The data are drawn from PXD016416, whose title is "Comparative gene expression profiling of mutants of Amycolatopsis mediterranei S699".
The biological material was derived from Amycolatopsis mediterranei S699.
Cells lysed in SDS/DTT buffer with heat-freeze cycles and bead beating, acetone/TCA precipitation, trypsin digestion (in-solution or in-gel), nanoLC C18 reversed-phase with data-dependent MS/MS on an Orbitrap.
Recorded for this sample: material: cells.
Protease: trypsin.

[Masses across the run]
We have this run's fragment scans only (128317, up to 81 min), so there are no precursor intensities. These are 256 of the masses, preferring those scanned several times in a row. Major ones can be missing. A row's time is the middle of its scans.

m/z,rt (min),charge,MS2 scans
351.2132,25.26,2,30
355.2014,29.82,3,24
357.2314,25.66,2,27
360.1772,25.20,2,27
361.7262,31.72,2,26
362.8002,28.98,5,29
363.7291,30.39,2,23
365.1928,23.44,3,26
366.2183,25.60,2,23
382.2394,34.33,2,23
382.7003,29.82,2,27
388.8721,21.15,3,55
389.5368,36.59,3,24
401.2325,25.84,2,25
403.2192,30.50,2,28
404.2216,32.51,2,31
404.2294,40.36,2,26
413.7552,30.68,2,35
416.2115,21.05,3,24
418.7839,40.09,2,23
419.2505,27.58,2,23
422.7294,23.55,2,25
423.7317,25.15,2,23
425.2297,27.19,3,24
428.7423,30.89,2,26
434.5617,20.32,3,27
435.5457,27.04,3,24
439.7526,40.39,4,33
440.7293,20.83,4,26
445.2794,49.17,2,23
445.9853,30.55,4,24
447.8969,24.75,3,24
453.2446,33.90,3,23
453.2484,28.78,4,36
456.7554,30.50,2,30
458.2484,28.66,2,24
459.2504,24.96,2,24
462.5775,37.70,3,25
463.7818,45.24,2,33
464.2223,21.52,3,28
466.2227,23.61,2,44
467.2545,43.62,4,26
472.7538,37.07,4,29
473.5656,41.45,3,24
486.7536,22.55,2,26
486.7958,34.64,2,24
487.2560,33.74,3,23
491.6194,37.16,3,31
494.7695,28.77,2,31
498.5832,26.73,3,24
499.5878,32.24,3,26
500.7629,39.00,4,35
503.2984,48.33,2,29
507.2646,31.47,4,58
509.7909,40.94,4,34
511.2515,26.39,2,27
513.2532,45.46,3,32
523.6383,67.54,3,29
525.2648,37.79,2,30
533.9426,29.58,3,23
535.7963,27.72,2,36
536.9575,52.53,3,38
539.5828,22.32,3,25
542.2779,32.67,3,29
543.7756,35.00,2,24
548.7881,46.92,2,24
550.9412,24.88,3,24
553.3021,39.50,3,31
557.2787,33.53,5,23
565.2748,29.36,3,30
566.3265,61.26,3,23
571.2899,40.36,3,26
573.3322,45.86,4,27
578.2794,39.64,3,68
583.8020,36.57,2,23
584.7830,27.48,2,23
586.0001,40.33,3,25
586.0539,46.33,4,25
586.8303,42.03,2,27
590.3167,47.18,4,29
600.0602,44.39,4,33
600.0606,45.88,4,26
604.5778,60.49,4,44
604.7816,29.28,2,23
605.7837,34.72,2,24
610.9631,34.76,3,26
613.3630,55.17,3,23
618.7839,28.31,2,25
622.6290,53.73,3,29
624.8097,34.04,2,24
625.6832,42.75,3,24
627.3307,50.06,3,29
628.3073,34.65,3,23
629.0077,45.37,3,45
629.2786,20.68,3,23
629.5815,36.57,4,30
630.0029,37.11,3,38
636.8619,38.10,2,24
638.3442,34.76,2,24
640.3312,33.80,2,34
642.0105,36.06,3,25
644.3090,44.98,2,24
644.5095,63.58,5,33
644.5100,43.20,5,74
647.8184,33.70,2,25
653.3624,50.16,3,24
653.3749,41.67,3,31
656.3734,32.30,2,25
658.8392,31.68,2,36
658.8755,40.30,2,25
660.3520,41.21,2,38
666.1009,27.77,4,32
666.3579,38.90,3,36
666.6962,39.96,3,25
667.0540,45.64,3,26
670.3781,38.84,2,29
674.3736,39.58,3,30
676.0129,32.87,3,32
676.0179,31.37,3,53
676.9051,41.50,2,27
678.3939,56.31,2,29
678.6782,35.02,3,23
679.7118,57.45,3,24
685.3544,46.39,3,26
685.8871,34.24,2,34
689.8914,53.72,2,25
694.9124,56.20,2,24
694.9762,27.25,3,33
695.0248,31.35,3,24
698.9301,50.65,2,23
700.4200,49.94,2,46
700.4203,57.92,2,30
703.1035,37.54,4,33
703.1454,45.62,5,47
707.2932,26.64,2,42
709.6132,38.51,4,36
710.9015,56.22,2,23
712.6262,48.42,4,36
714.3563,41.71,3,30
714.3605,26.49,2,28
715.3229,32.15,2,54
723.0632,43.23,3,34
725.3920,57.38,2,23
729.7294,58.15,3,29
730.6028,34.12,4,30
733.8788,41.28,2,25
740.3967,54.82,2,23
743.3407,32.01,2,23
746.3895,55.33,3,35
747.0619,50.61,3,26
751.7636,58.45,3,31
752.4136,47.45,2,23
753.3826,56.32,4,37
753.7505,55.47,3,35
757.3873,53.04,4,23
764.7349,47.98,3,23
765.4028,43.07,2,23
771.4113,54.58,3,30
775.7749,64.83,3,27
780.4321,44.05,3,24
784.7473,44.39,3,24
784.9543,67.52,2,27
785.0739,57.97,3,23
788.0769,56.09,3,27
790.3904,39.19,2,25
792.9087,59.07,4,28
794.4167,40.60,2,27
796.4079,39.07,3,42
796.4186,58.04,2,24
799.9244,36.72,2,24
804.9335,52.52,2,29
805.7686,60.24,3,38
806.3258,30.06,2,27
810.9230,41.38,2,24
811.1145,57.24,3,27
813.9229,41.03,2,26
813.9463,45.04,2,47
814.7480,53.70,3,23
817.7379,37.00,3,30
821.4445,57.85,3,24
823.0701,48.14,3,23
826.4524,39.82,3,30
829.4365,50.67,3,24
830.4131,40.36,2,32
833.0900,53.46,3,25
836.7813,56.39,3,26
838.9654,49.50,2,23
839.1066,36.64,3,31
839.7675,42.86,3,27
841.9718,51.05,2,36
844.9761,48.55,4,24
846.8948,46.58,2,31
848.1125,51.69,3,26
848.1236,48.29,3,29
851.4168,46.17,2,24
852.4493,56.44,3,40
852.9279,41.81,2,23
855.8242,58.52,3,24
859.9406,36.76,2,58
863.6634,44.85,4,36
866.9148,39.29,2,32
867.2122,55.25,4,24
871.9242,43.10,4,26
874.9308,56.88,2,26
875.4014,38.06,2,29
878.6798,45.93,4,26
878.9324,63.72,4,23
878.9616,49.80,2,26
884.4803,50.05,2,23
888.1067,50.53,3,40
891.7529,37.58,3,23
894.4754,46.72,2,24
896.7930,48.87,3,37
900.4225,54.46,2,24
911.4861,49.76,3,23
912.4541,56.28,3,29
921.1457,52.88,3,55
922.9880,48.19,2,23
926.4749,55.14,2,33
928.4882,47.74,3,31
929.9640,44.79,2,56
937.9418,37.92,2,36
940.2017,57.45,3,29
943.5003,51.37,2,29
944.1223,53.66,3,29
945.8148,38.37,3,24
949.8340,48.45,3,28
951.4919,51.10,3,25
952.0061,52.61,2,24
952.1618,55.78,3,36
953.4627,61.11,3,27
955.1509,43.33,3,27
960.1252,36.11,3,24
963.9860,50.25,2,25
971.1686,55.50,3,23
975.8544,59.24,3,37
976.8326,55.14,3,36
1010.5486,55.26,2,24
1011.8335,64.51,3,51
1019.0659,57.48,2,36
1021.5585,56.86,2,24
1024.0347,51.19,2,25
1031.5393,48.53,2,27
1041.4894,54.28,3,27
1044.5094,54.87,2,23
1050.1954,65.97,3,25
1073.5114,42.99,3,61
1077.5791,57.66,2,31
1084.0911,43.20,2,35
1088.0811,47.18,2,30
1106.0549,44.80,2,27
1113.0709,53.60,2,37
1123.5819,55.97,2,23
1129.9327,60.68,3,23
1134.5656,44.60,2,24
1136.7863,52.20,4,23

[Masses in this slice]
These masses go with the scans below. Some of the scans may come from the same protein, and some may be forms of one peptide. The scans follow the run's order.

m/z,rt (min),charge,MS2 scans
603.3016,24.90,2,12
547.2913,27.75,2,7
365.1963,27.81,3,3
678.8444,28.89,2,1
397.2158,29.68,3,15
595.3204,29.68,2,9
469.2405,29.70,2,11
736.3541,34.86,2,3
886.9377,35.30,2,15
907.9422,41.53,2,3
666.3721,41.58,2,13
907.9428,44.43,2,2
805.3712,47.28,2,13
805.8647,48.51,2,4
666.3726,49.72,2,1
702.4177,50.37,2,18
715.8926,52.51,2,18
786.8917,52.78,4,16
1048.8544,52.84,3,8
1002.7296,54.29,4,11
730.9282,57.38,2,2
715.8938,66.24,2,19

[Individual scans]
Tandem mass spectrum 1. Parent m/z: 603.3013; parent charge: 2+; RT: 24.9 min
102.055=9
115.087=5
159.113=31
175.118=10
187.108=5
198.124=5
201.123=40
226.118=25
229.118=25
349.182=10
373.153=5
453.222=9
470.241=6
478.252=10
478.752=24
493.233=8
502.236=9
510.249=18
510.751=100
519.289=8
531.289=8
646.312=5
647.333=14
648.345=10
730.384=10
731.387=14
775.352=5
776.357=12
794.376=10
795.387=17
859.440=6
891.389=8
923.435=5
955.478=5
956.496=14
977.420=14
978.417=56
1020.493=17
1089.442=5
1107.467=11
Annotated peaks:
159.11: a2
175.12: y1
187.11: b2
349.18: y3
478.25: y9-CH4SO^2
510.25: y9^2
519.29: y5
730.38: y7-CH4SO
794.38: y7
Ranked matches:
- SVPQM(ox)QGISSR (99%)
Further peaks fit a co-eluting peptide: VESDEDEINR, 2+, precursor 603.27. Ions: b2 229.12, y4 531.29, y5 646.31, y6 775.35, y8 977.42

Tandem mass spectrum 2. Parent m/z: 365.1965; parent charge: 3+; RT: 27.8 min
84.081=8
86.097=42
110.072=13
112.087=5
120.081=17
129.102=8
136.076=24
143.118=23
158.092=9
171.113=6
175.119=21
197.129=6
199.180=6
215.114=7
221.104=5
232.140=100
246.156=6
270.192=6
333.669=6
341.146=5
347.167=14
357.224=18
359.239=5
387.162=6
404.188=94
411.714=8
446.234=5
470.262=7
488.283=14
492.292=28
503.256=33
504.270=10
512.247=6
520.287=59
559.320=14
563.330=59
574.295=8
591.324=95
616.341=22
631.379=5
Annotated peaks:
86.10: immonium L/I
112.09: immonium R-NH3
136.08: immonium Y
158.09: y1-NH3
175.12: y1
215.11: y2-NH3
232.14: y2
270.19: b2
347.17: y3
357.22: b3
387.16: y4-NH3
404.19: y4
492.29: a4
503.26: y5
520.29: b4
563.33: a5
574.30: y6
591.32: b5
Ranked matches:
- RLSYAVGDGR (99%)
Further peaks fit a co-eluting peptide: IGAEALR, 2+, precursor 365.22. Ions: b2 171.11, y3 359.24, y4 488.28, y5 559.32, y6 616.34

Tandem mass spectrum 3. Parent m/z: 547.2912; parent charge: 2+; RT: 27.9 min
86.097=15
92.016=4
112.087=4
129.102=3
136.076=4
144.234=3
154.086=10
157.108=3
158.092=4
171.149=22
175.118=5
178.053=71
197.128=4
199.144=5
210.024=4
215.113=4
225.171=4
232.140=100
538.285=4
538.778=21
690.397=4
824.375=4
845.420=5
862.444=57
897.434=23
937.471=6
Annotated peaks:
86.10: immonium L/I
112.09: immonium R-NH3
136.08: immonium Y
157.11: y1-H2O
158.09: y1-NH3
175.12: y1
215.11: y2-NH3
232.14: y2
538.29: precursor-H2O^2
538.78: precursor-NH3^2
690.40: b6
824.38: y8
845.42: b8-NH3
862.44: b8
937.47: y9
Ranked matches:
- RLSYAVGDGR (99%)

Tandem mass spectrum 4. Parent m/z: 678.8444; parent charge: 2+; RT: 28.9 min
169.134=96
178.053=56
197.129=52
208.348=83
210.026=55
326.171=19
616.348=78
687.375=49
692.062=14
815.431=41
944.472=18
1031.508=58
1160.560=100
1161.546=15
Annotated peaks:
169.13: a2
197.13: b2
326.17: b3
616.35: y6
687.38: y7
815.43: y8
944.47: y9
1031.51: y10
1160.56: y11
Ranked matches:
- PVESEQAPSSLGR (99%)

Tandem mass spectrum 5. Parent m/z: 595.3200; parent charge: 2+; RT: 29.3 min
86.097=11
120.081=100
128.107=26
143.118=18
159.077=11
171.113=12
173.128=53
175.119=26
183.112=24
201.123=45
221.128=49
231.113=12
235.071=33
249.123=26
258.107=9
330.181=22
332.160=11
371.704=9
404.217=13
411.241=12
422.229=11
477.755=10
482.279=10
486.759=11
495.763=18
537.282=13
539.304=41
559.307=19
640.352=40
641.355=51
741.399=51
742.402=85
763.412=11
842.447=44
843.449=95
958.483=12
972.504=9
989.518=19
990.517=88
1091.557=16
Annotated peaks:
120.08: immonium F
159.08: TG internal
173.13: a2
175.12: y1
183.11: b2-H2O
201.12: b2
221.13: TF-CO internal
231.11: TF-H2O internal
249.12: TF internal
330.18: b3-H2O
482.28: y4
539.30: y5
640.35: y6
741.40: y7
842.45: y8
989.52: y9
Ranked matches:
- VTFTTTGAHVR (99%)

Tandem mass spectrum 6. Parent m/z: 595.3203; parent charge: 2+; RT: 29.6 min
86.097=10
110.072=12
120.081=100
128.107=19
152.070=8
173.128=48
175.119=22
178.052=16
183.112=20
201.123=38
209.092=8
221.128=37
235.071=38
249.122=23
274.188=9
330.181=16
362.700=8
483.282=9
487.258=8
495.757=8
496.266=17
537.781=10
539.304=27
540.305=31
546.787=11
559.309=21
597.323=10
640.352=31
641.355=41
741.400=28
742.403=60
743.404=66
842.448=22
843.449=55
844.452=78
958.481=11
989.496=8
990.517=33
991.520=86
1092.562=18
The same precursor as scan 5 and at about the same time. Recurring here: scan 5's b2, y1, y5, y6, y7 and y8.
Annotated peaks:
110.07: immonium H
120.08: immonium F
173.13: a2
175.12: y1
183.11: b2-H2O
201.12: b2
274.19: y2
330.18: b3-H2O
539.30: y5
640.35: y6
741.40: y7
842.45: y8
Ranked matches:
- VTFTTTGAHVR (99%)

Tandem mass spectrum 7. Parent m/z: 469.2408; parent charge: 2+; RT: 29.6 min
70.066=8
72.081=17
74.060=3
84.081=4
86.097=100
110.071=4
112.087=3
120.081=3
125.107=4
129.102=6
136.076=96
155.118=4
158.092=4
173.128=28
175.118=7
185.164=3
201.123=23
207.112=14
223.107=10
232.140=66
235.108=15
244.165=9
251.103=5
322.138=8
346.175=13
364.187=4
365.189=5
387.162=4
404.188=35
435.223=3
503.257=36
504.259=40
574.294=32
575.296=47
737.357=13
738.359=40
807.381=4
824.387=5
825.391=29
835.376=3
Relative to scan 2, this peptide measures about 156.10 Da lighter. Recurring here: scan 2's y1, y2, y4, y5 and y6. Moved by the same mass: scan 2's b3 to 201.12 (b2 here), b4 to 364.19 (b3 here), b5 to 435.22 (b4 here).
Annotated peaks:
72.08: immonium V
86.10: immonium L/I
112.09: immonium R-NH3
136.08: immonium Y
158.09: y1-NH3
173.13: a2
175.12: y1
201.12: b2
207.11: YA-CO internal
223.11: SY-CO internal
232.14: y2
235.11: YA internal
251.10: SY internal
322.14: SYA internal
346.18: b3-H2O
364.19: b3
387.16: y4-NH3
404.19: y4
435.22: b4
503.26: y5
574.29: y6
737.36: y7
824.39: y8
Ranked matches:
- LSYAVGDGR (99%)

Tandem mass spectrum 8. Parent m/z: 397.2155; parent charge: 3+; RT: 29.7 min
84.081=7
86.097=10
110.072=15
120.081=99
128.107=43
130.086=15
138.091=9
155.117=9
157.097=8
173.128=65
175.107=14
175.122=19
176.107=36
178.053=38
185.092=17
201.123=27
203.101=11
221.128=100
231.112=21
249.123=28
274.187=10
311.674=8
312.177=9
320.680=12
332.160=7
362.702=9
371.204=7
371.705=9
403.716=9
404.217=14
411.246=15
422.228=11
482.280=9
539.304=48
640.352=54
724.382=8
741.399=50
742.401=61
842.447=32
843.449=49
Same neutral mass as scan 5, in a different charge state and at about the same time. The peaks in common include that scan's b2, y4, y5, y6, y7 and y8.
Annotated peaks:
110.07: immonium H
120.08: immonium F
173.13: a2
175.11: TT-CO internal
185.09: TT-H2O internal
201.12: b2
203.10: TT internal
221.13: TF-CO internal
231.11: TF-H2O internal
249.12: TF internal
274.19: y2
311.67: y6-H2O^2
320.68: y6^2
371.20: y7^2
411.25: y3
482.28: y4
539.30: y5
640.35: y6
741.40: y7
842.45: y8
Ranked matches:
- VTFTTTGAHVR (99%)

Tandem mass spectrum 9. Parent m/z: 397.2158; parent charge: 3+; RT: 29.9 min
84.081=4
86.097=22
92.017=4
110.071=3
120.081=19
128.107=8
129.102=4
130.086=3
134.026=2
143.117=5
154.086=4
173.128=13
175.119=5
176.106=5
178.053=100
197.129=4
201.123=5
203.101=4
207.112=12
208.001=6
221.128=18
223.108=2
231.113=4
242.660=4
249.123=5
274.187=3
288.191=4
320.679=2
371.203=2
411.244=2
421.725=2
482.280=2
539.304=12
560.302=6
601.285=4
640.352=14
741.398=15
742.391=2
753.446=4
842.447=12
The same neutral mass as scan 5, in a different charge state. Recurring here: scan 5's b2, y1, y4, y5, y6, y7 and y8.
Annotated peaks:
110.07: immonium H
120.08: immonium F
173.13: a2
175.12: y1
201.12: b2
274.19: y2
320.68: y6^2
371.20: y7^2
411.24: y3
421.73: y8^2
482.28: y4
539.30: y5
640.35: y6
741.40: y7
842.45: y8
Ranked matches:
- VTFTTTGAHVR (99%)

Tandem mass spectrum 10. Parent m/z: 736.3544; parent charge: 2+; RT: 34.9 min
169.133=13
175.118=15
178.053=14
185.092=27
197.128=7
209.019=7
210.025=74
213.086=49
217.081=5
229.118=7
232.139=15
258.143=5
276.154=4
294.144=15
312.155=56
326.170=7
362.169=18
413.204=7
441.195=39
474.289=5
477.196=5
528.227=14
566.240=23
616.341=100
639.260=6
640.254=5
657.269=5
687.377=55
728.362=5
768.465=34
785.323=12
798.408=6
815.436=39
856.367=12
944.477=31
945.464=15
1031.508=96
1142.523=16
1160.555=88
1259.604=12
Against scan 4, the neutral mass is about 115.02 Da heavier. Shared peaks include scan 4's y6, y7, y8, y9, y10 and y11. Moved by the same mass: that scan's b2 to 312.16 (b3 here), b3 to 441.20 (b4 here).
Annotated peaks:
169.13: PV-CO internal
175.12: y1
185.09: a2
197.13: PV internal
213.09: b2
217.08: ES internal
229.12: VE internal
232.14: y2
258.14: SLG internal
294.14: b3-H2O
312.16: b3
326.17: PVE internal
413.20: a4
441.20: b4
528.23: b5
616.34: y6
639.26: b6-H2O
657.27: b6
687.38: y7
785.32: b7
798.41: y8-NH3
815.44: y8
856.37: b8
944.48: y9
1031.51: y10
1160.56: y11
Ranked matches:
- DPVESEQAPSSLGR (99%)

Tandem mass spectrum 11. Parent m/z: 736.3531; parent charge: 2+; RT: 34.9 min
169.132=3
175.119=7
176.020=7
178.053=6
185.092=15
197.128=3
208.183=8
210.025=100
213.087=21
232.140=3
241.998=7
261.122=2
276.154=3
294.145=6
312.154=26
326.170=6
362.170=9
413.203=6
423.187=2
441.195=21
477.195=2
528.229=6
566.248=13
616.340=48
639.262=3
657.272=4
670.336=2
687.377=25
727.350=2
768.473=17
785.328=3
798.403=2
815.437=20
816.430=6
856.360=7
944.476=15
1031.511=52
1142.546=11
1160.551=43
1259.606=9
Same precursor as scan 10 and at about the same time. The peaks in common include that scan's y1, y2, y6, y7, y8, y9, y10 and y11.
Annotated peaks:
169.13: PV-CO internal
175.12: y1
185.09: a2
197.13: PV internal
213.09: b2
232.14: y2
294.15: b3-H2O
312.15: b3
326.17: PVE internal
413.20: a4
423.19: b4-H2O
441.20: b4
528.23: b5
616.34: y6
639.26: b6-H2O
657.27: b6
687.38: y7
727.35: precursor-H2O^2
785.33: b7
798.40: y8-NH3
815.44: y8
856.36: b8
944.48: y9
1031.51: y10
1142.55: y11-H2O
1160.55: y11
1259.61: y12
Ranked matches:
- DPVESEQAPSSLGR (99%)

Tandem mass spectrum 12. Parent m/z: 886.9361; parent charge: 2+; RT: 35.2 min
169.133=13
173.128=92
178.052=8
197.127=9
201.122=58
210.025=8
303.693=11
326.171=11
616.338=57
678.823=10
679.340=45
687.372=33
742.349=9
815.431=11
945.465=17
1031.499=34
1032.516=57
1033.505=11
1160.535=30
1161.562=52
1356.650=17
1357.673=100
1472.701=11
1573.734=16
Relative to scan 10, the neutral mass is about 301.16 Da heavier. The peaks in common include that scan's y6, y7, y8, y10 and y11. Moved by the same mass: scan 10's b4 to 742.35 (b7 here).
Annotated peaks:
169.13: PV-CO internal
173.13: a2
197.13: PV internal
201.12: b2
326.17: PVE internal
616.34: y6
678.82: y13^2
687.37: y7
742.35: b7
815.43: y8
1031.50: y10
1160.54: y11
1356.65: y13
Ranked matches:
- TVTDPVESEQAPSSLGR (90%)

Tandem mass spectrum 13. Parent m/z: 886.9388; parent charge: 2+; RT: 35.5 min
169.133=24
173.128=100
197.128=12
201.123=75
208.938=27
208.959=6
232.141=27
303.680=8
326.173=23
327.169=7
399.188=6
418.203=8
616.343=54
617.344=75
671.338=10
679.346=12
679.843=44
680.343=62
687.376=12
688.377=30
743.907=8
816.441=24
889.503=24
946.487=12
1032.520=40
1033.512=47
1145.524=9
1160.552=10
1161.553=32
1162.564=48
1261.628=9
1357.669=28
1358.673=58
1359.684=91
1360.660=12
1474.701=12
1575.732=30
Same precursor as scan 12 and at about the same time. Shared peaks include scan 12's b2, y6, y7 and y11.
Annotated peaks:
173.13: a2
201.12: b2
232.14: y2
326.17: PVE internal
399.19: b4-H2O
616.34: y6
687.38: y7
1160.55: y11
Ranked matches:
- TVTDPVESEQAPSSLGR (90%)

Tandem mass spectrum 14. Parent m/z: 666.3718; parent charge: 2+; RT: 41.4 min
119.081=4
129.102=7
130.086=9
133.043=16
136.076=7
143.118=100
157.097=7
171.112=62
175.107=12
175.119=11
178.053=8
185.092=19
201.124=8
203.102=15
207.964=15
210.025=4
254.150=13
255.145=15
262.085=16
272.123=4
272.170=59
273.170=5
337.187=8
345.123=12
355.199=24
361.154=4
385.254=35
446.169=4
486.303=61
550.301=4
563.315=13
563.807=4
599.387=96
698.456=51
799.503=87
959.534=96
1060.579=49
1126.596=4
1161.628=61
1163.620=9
Annotated peaks:
133.04: immonium C(cam)
143.12: a2
171.11: b2
175.11: TT-CO internal
175.12: y1
185.09: TT-H2O internal
201.12: VT internal
203.10: TT internal
254.15: b3-H2O
255.15: y2-NH3
262.09: TC(cam) internal
272.17: y2
355.20: b4-H2O
361.15: C(cam)TV internal
385.25: y3
486.30: y4
599.39: y5
698.46: y6
799.50: y7
959.53: y8
1060.58: b10
1161.63: y10
Ranked matches:
- AVTTC(cam)TVLTLPR (99%)

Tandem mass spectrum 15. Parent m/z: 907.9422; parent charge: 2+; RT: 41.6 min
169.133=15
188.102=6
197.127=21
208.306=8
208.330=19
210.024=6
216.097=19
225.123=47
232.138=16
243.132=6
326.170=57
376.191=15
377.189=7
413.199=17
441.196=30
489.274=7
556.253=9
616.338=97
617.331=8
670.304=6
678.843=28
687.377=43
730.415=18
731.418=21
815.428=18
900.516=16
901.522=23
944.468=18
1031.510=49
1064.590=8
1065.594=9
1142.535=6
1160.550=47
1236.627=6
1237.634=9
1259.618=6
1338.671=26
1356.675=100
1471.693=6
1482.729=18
Compared with scan 13, this peptide measures about 42.01 Da heavier. Shared peaks include scan 13's y2, y6, y7 and y11. Shifted by that mass: scan 13's b2 to 243.13.
Annotated peaks:
169.13: PV-CO internal
197.13: PV internal
225.12: b2-H2O
232.14: y2
243.13: b2
326.17: b3-H2O
413.20: VTDP internal
441.20: b4-H2O
556.25: b5
616.34: y6
670.30: PVESEQ internal
678.84: y13^2
687.38: y7
815.43: y8
944.47: y9
1031.51: y10
1142.54: y11-H2O
1160.55: y11
1259.62: y12
1338.67: y13-H2O
1356.68: y13
1471.69: y14
Ranked matches:
- (ac)-TVTDPVESEQAPSSLGR (99%)

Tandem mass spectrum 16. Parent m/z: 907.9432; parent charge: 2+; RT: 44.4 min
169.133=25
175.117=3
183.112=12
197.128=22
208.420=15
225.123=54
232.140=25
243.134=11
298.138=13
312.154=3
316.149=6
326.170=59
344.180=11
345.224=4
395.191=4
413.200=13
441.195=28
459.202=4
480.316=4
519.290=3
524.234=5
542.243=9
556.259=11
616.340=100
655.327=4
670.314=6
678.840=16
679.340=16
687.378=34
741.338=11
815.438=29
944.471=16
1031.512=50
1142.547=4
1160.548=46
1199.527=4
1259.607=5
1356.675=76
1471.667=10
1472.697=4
The same precursor as scan 15, but 3 min later. Shared peaks include scan 15's y7, y8, y9, y10, y11, y12, y13 and y13^2.
Annotated peaks:
169.13: PV-CO internal
175.12: y1
197.13: PV internal
225.12: b2-H2O
232.14: y2
243.13: b2
298.14: VTD-H2O internal
312.15: DPV internal
316.15: VTD internal
326.17: b3-H2O
344.18: b3
345.22: y3
413.20: VTDP internal
441.20: b4-H2O
459.20: b4
519.29: y5
542.24: PVESE internal
556.26: b5
616.34: y6
655.33: b6
678.84: y13^2
679.34: y13^2+i
687.38: y7
815.44: y8
944.47: y9
1031.51: y10
1142.55: y11-H2O
1160.55: y11
1199.53: b11
1259.61: y12
1356.68: y13
Ranked matches:
- (ac)-TVTDPVESEQAPSSLGR (99%)

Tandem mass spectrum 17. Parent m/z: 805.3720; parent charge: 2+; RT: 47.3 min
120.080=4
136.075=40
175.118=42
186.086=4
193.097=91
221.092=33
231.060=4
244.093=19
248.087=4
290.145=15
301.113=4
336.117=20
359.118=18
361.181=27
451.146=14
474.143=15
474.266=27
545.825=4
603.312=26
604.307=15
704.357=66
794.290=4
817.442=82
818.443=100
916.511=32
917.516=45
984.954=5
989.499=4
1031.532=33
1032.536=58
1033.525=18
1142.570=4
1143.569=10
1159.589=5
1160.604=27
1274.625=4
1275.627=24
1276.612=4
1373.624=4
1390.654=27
Annotated peaks:
136.08: immonium Y
175.12: y1
193.10: a2
221.09: b2
231.06: DD internal
244.09: DQ internal
290.15: y2
336.12: b3
359.12: DDQ internal
361.18: y3
451.15: b4
474.14: DDQD internal
474.27: y4
603.31: y5
704.36: y6
817.44: y7
916.51: y8
1031.53: y9
1142.57: y10-NH3
1159.59: y10
1274.63: y11
Ranked matches:
- GYDDQDVLTELADR (99%)

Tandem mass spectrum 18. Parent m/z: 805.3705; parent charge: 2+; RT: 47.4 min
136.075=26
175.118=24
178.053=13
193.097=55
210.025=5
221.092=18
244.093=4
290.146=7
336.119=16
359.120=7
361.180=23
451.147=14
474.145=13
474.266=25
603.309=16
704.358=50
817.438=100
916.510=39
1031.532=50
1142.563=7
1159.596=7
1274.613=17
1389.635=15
Same precursor as scan 17 and at about the same time. Shared peaks include that scan's y4, y5, y6, y7, y8, y9, y10 and y11.
Annotated peaks:
136.08: immonium Y
175.12: y1
193.10: a2
221.09: b2
244.09: DQ internal
290.15: y2
336.12: b3
359.12: DDQ internal
361.18: y3
451.15: b4
474.15: DDQD internal
474.27: y4
603.31: y5
704.36: y6
817.44: y7
916.51: y8
1031.53: y9
1142.56: y10-NH3
1159.60: y10
1274.61: y11
1389.64: y12
Ranked matches:
- GYDDQDVLTELADR (99%)

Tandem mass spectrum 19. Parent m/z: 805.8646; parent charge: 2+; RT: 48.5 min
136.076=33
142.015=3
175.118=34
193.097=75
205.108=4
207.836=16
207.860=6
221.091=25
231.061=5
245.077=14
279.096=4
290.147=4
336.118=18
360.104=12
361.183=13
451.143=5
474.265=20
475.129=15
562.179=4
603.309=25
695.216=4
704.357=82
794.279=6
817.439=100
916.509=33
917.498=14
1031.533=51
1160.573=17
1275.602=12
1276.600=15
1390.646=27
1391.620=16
Against scan 17, this peptide measures about 0.99 Da heavier. The peaks in common include scan 17's y2, y3, y4, y5, y6, y7, y8 and y9. Moved by the same mass: scan 17's y10 to 1160.57, y11 to 1275.60.
Annotated peaks:
136.08: immonium Y
175.12: y1
193.10: a2
221.09: b2
231.06: DD internal
245.08: DQ(deam) internal
279.10: YD internal
290.15: y2
336.12: b3
360.10: DDQ(deam) internal
361.18: y3
451.14: b4
474.27: y4
475.13: DDQ(deam)D internal
562.18: b5-H2O
603.31: y5
695.22: b6
704.36: y6
794.28: b7
817.44: y7
916.51: y8
1031.53: y9
1160.57: y10
1275.60: y11
1276.60: y11+i
1390.65: y12
Ranked matches:
- GYDDQ(deam)DVLTELADR (99%)

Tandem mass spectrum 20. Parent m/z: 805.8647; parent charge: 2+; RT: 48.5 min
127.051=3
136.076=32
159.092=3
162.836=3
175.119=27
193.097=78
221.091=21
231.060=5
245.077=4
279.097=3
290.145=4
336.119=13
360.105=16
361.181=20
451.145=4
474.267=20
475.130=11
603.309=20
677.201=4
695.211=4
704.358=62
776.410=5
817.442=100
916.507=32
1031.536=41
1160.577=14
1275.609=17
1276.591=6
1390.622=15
Same precursor as scan 19 and at about the same time. The peaks in common include that scan's y5, y6, y7, y8, y9, y10, y11 and y12.
Annotated peaks:
136.08: immonium Y
175.12: y1
193.10: a2
221.09: b2
231.06: DD internal
245.08: DQ(deam) internal
279.10: YD internal
290.15: y2
336.12: b3
360.11: DDQ(deam) internal
361.18: y3
451.15: b4
474.27: y4
475.13: DDQ(deam)D internal
603.31: y5
677.20: b6-H2O
695.21: b6
704.36: y6
817.44: y7
916.51: y8
1031.54: y9
1160.58: y10
1275.61: y11
1390.62: y12
Ranked matches:
- GYDDQ(deam)DVLTELADR (99%)

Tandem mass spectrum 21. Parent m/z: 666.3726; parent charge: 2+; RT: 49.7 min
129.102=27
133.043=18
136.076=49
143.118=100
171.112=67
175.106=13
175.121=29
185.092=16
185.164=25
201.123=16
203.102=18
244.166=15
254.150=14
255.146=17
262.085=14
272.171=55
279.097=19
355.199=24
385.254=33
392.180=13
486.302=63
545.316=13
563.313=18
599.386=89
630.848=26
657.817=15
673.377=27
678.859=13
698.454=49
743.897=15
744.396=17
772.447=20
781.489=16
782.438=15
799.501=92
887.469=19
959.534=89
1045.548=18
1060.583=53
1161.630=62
The same precursor as scan 14, but 8 min later. Recurring here: scan 14's y2, y3, y4, y5, y6, y7, y8 and y10.
Annotated peaks:
133.04: immonium C(cam)
143.12: a2
171.11: b2
175.11: TT-CO internal
175.12: y1
185.09: TT-H2O internal
201.12: VT internal
203.10: TT internal
244.17: a3
254.15: b3-H2O
255.15: y2-NH3
262.09: TC(cam) internal
272.17: y2
355.20: b4-H2O
385.25: y3
486.30: y4
599.39: y5
630.85: y11^2
698.45: y6
781.49: y7-H2O
799.50: y7
959.53: y8
1161.63: y10
Ranked matches:
- AVTTC(cam)TVLTLPR (99%)

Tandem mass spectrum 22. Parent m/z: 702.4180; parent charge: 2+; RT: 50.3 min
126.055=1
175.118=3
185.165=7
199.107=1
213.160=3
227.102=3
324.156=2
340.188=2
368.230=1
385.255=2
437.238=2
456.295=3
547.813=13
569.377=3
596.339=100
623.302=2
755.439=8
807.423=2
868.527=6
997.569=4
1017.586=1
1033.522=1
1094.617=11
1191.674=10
Annotated peaks:
175.12: y1
185.17: a2
199.11: PE-CO internal
213.16: b2
227.10: PE internal
324.16: PPE internal
340.19: PEL internal
368.23: y3-NH3
385.26: y3
437.24: IPPE internal
456.30: y4
547.81: y10^2
569.38: y5
596.34: y11^2
623.30: PPELGE internal
755.44: y7
868.53: y8
997.57: y9
1094.62: y10
1191.67: y11
Ranked matches:
- VIPPELGELAPLR (99%)

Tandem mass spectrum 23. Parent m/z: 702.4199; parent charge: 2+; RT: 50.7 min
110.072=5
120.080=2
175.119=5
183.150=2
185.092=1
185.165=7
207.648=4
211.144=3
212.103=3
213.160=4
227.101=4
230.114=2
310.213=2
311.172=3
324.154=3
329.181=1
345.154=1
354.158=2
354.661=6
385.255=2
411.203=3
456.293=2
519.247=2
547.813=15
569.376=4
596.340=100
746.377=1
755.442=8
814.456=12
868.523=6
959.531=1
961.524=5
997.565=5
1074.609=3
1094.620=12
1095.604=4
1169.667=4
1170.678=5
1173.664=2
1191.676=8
The same precursor as scan 22 and at about the same time. Recurring here: that scan's y5, y7, y8, y9, y10, y10^2, y11 and y11^2.
Annotated peaks:
175.12: y1
183.15: IP-CO internal
185.17: a2
211.14: IP internal
213.16: b2
227.10: PE internal
310.21: b3
324.15: PPE internal
385.26: y3
456.29: y4
547.81: y10^2
569.38: y5
596.34: y11^2
755.44: y7
868.52: y8
997.57: y9
1094.62: y10
1173.66: y11-H2O
1191.68: y11
Ranked matches:
- VIPPELGELAPLR (99%)

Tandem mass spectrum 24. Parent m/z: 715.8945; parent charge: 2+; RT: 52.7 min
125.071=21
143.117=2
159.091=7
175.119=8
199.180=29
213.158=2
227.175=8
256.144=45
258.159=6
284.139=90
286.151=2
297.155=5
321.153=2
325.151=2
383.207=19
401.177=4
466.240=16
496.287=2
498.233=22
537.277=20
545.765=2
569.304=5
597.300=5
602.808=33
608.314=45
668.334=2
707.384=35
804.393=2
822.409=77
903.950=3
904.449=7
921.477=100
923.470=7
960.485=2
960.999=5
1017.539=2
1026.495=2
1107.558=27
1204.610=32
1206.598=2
Annotated peaks:
159.09: immonium W
175.12: y1
199.18: a2
227.18: b2
256.14: PW-CO internal
284.14: PW internal
321.15: y2-NH3
383.21: PWV internal
466.24: y4
496.29: LPWV internal
498.23: PWVD internal
537.28: y5
545.77: y10-NH3^2
597.30: PWVDV internal
602.81: y11^2
608.31: y6
707.38: y7
804.39: y8-H2O
822.41: y8
904.45: y9-NH3
921.48: y9
1107.56: y10
1204.61: y11
Ranked matches:
- LLPWVDVAAGAYR (99%)

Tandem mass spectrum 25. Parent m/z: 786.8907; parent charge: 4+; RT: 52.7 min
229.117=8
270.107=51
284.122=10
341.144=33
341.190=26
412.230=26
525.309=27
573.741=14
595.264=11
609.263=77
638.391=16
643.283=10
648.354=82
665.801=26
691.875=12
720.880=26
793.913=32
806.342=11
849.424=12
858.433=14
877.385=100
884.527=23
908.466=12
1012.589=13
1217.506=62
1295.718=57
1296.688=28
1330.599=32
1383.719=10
Annotated peaks:
229.12: VE internal
270.11: PGD internal
284.12: PAD internal
341.14: APGD internal
341.19: y3
412.23: y4
525.31: y5
573.74: b10^2
609.26: b11^2
638.39: y6
643.28: b5
648.35: y12^2
665.80: b12^2
691.88: y13^2
793.91: y15^2
806.34: b6
849.42: y16-H2O^2
858.43: y16^2
877.39: b7
884.53: y8
1012.59: y9
1217.51: b11
1295.72: y12
1330.60: b12
Ranked matches:
- FTQHEYAPGDALVEFGSPADQVFLLAHGK (99%)

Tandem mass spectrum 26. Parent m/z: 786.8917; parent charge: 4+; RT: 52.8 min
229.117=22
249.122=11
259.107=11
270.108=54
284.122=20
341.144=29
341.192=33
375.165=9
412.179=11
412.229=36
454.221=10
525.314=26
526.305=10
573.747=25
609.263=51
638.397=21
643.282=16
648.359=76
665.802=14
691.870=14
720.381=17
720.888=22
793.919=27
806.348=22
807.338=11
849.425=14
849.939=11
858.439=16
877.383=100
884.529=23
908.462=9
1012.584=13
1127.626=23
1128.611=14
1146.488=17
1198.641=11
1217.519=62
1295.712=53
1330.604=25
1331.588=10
The same precursor as scan 25 and at about the same time. Recurring here: scan 25's y6, y8, y9, y12, y12^2, y13^2, y15^2 and y16^2.
Annotated peaks:
229.12: VE internal
249.12: b2
270.11: PGD internal
284.12: PAD internal
341.14: APGD internal
341.19: y3
412.18: PADQ internal
412.23: y4
525.31: y5
573.75: b10^2
609.26: b11^2
638.40: y6
643.28: b5
648.36: y12^2
665.80: b12^2
691.87: y13^2
720.38: y14^2
720.89: y14^2+i
793.92: y15^2
806.35: b6
849.43: y16-H2O^2
858.44: y16^2
877.38: b7
884.53: y8
1012.58: y9
1127.63: y10
1146.49: b10
1198.64: y11
1217.52: b11
1295.71: y12
1330.60: b12
Ranked matches:
- FTQHEYAPGDALVEFGSPADQVFLLAHGK (99%)

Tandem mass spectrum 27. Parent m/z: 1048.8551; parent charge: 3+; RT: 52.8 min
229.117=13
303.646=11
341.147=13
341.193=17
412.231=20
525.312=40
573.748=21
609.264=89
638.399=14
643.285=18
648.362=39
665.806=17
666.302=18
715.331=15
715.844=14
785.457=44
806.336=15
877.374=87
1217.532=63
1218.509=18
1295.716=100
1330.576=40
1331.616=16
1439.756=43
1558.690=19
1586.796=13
The same neutral mass as scan 26, in a different charge state and at about the same time. Shared peaks include that scan's b11^2, b12^2, y3, y4, y5, y6, y12 and y12^2.
Annotated peaks:
229.12: VE internal
341.15: APGD internal
341.19: y3
412.23: y4
525.31: y5
573.75: b10^2
609.26: b11^2
638.40: y6
643.29: b5
648.36: y12^2
665.81: b12^2
666.30: b12^2+i
715.33: b13^2
785.46: y7
806.34: b6
877.37: b7
1217.53: b11
1295.72: y12
1439.76: y14
1558.69: b14
Ranked matches:
- FTQHEYAPGDALVEFGSPADQVFLLAHGK (99%)

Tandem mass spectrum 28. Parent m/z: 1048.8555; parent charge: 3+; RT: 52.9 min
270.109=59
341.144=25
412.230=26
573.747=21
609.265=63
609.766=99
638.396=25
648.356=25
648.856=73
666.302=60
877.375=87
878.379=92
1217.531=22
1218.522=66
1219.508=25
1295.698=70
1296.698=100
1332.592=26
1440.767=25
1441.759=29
The same precursor as scan 27 and at about the same time. Shared peaks include that scan's b7, b10^2, b11, b11^2, y4, y6, y12 and y12^2.
Annotated peaks:
270.11: PGD internal
341.14: APGD internal
412.23: y4
573.75: b10^2
609.27: b11^2
638.40: y6
648.36: y12^2
877.38: b7
878.38: b7+i
1217.53: b11
1295.70: y12
1296.70: y12+i
Ranked matches:
- FTQHEYAPGDALVEFGSPADQVFLLAHGK (60%)
- none of these (40%)

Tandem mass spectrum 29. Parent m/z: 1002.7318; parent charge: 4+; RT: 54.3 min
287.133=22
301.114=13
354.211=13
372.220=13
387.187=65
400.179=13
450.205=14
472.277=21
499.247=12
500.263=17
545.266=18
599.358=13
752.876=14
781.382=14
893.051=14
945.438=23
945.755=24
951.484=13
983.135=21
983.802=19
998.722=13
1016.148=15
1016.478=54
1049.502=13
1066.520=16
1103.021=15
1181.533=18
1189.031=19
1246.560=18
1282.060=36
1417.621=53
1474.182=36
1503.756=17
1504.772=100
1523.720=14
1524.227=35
Annotated peaks:
287.13: GTGA internal
301.11: GDQ internal
400.18: GDQV internal
545.27: y14^3
781.38: y6
945.44: y26^3
951.48: y8
983.14: y27^3
1016.15: y28^3
1016.48: y28^3+i
1049.50: y9-NH3
1066.52: y9
1103.02: y19^2
1181.53: y10
1189.03: y21^2
1246.56: y22^2
1282.06: y23^2
1417.62: y26^2
1474.18: y27^2
1523.72: y28^2
1524.23: y28^2+i
Ranked matches:
- IGTGAYGDQVVLGTLADGDHFGETTLTHDDGIWEFTAK (90%)

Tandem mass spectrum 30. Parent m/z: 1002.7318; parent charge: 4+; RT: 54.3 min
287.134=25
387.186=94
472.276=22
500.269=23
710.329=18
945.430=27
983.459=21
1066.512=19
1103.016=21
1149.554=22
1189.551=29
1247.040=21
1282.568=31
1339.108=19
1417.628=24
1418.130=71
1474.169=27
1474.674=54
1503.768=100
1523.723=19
The same precursor as scan 29 and at about the same time. The peaks in common include scan 29's y9, y19^2, y26^2, y26^3, y27^2 and y28^2.
Annotated peaks:
287.13: GTGA internal
710.33: y12^2
945.43: y26^3
1066.51: y9
1103.02: y19^2
1417.63: y26^2
1418.13: y26^2+i
1474.17: y27^2
1474.67: y27^2+i
1523.72: y28^2
Ranked matches:
- IGTGAYGDQVVLGTLADGDHFGETTLTHDDGIWEFTAK (60%)
- none of these (40%)

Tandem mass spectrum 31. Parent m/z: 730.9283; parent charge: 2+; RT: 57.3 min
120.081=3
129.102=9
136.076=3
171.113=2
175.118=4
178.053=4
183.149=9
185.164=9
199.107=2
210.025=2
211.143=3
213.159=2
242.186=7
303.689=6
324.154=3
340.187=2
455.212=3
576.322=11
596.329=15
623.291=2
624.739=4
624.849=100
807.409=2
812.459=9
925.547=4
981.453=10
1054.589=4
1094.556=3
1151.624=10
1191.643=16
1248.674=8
Compared with scan 23, this peptide measures about 57.02 Da heavier. Shared peaks include that scan's b2 and y1. Moved by the same mass, divided by the ion's charge: that scan's y7 to 812.46, y8 to 925.55, y9 to 1054.59, y10 to 1151.62, y10^2 to 576.32.
Annotated peaks:
171.11: LG internal
175.12: y1
183.15: IP-CO internal
185.16: a2
211.14: IP internal
213.16: b2
324.15: PPE internal
340.19: PEL internal
576.32: y10^2
624.85: y11^2
812.46: y7
925.55: y8
1054.59: y9
1151.62: y10
1248.67: y11
Ranked matches:
- VIPPELGE(cam)LAPLR (70%)
- none of these (30%)

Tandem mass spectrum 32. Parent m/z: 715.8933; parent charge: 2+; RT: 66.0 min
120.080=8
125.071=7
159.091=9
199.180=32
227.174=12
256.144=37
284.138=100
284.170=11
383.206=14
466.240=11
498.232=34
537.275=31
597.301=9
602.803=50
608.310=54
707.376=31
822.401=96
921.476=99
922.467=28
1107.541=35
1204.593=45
Same precursor as scan 24, but 13 min later. The peaks in common include scan 24's y5, y6, y7, y8, y9, y10, y11 and y11^2.
Annotated peaks:
159.09: immonium W
199.18: a2
227.17: b2
256.14: PW-CO internal
284.14: PW internal
383.21: PWV internal
466.24: y4
498.23: PWVD internal
537.28: y5
597.30: PWVDV internal
602.80: y11^2
608.31: y6
707.38: y7
822.40: y8
921.48: y9
1107.54: y10
1204.59: y11
Ranked matches:
- LLPWVDVAAGAYR (99%)

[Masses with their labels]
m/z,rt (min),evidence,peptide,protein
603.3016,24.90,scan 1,SVPQM(ox)QGISSR,CRP/FNR family transcriptional regulator (A0A9R0U704)
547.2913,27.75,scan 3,RLSYAVGDGR,CRP/FNR family transcriptional regulator (A0A9R0U704)
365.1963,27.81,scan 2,RLSYAVGDGR,CRP/FNR family transcriptional regulator (A0A9R0U704)
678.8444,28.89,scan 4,PVESEQAPSSLGR,CRP/FNR family transcriptional regulator (A0A9R0U704)
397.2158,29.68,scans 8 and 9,VTFTTTGAHVR,CRP/FNR family transcriptional regulator (A0A9R0U704)
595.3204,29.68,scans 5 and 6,VTFTTTGAHVR,CRP/FNR family transcriptional regulator (A0A9R0U704)
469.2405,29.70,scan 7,LSYAVGDGR,CRP/FNR family transcriptional regulator (A0A9R0U704)
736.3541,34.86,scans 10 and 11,DPVESEQAPSSLGR,CRP/FNR family transcriptional regulator (A0A9R0U704)
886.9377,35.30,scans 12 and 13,TVTDPVESEQAPSSLGR,CRP/FNR family transcriptional regulator (A0A9R0U704)
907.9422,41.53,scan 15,(ac)-TVTDPVESEQAPSSLGR,CRP/FNR family transcriptional regulator (A0A9R0U704)
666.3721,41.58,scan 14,AVTTC(cam)TVLTLPR,CRP/FNR family transcriptional regulator (A0A9R0U704)
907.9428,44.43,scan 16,(ac)-TVTDPVESEQAPSSLGR,CRP/FNR family transcriptional regulator (A0A9R0U704)
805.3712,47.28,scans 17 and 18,GYDDQDVLTELADR,CRP/FNR family transcriptional regulator (A0A9R0U704)
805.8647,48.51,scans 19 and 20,GYDDQ(deam)DVLTELADR,CRP/FNR family transcriptional regulator (A0A9R0U704)
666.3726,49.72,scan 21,AVTTC(cam)TVLTLPR,CRP/FNR family transcriptional regulator (A0A9R0U704)
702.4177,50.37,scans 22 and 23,VIPPELGELAPLR,CRP/FNR family transcriptional regulator (A0A9R0U704)
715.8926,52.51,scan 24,LLPWVDVAAGAYR,CRP/FNR family transcriptional regulator (A0A9R0U704)
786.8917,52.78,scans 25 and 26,FTQHEYAPGDALVEFGSPADQVFLLAHGK,CRP/FNR family transcriptional regulator (A0A9R0U704)
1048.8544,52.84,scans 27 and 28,FTQHEYAPGDALVEFGSPADQVFLLAHGK,CRP/FNR family transcriptional regulator (A0A9R0U704)
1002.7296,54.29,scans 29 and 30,IGTGAYGDQVVLGTLADGDHFGETTLTHDDGIWEFTAK,CRP/FNR family transcriptional regulator (A0A9R0U704)
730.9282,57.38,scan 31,VIPPELGE(cam)LAPLR (uncertain),"CRP/FNR family transcriptional regulator (A0A9R0U704), if the peptide is right"
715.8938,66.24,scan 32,LLPWVDVAAGAYR,CRP/FNR family transcriptional regulator (A0A9R0U704)

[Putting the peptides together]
- Scans 1, 2, 3, 4, 5, 6, 7, 8, 9, 10, 11, 12, 13, 14, 15, 16, 17, 18, 19, 20, 21, 22, 23, 24, 25, 26, 27, 29 and 32: 13 peptides of CRP/FNR family transcriptional regulator (RAM_07715, A0A9R0U704). These scans cover residues 23-39, 51-61, 66-78, 82-158 and 162-211 of its 489 residues. Scans 28, 30 and 31 may belong here too.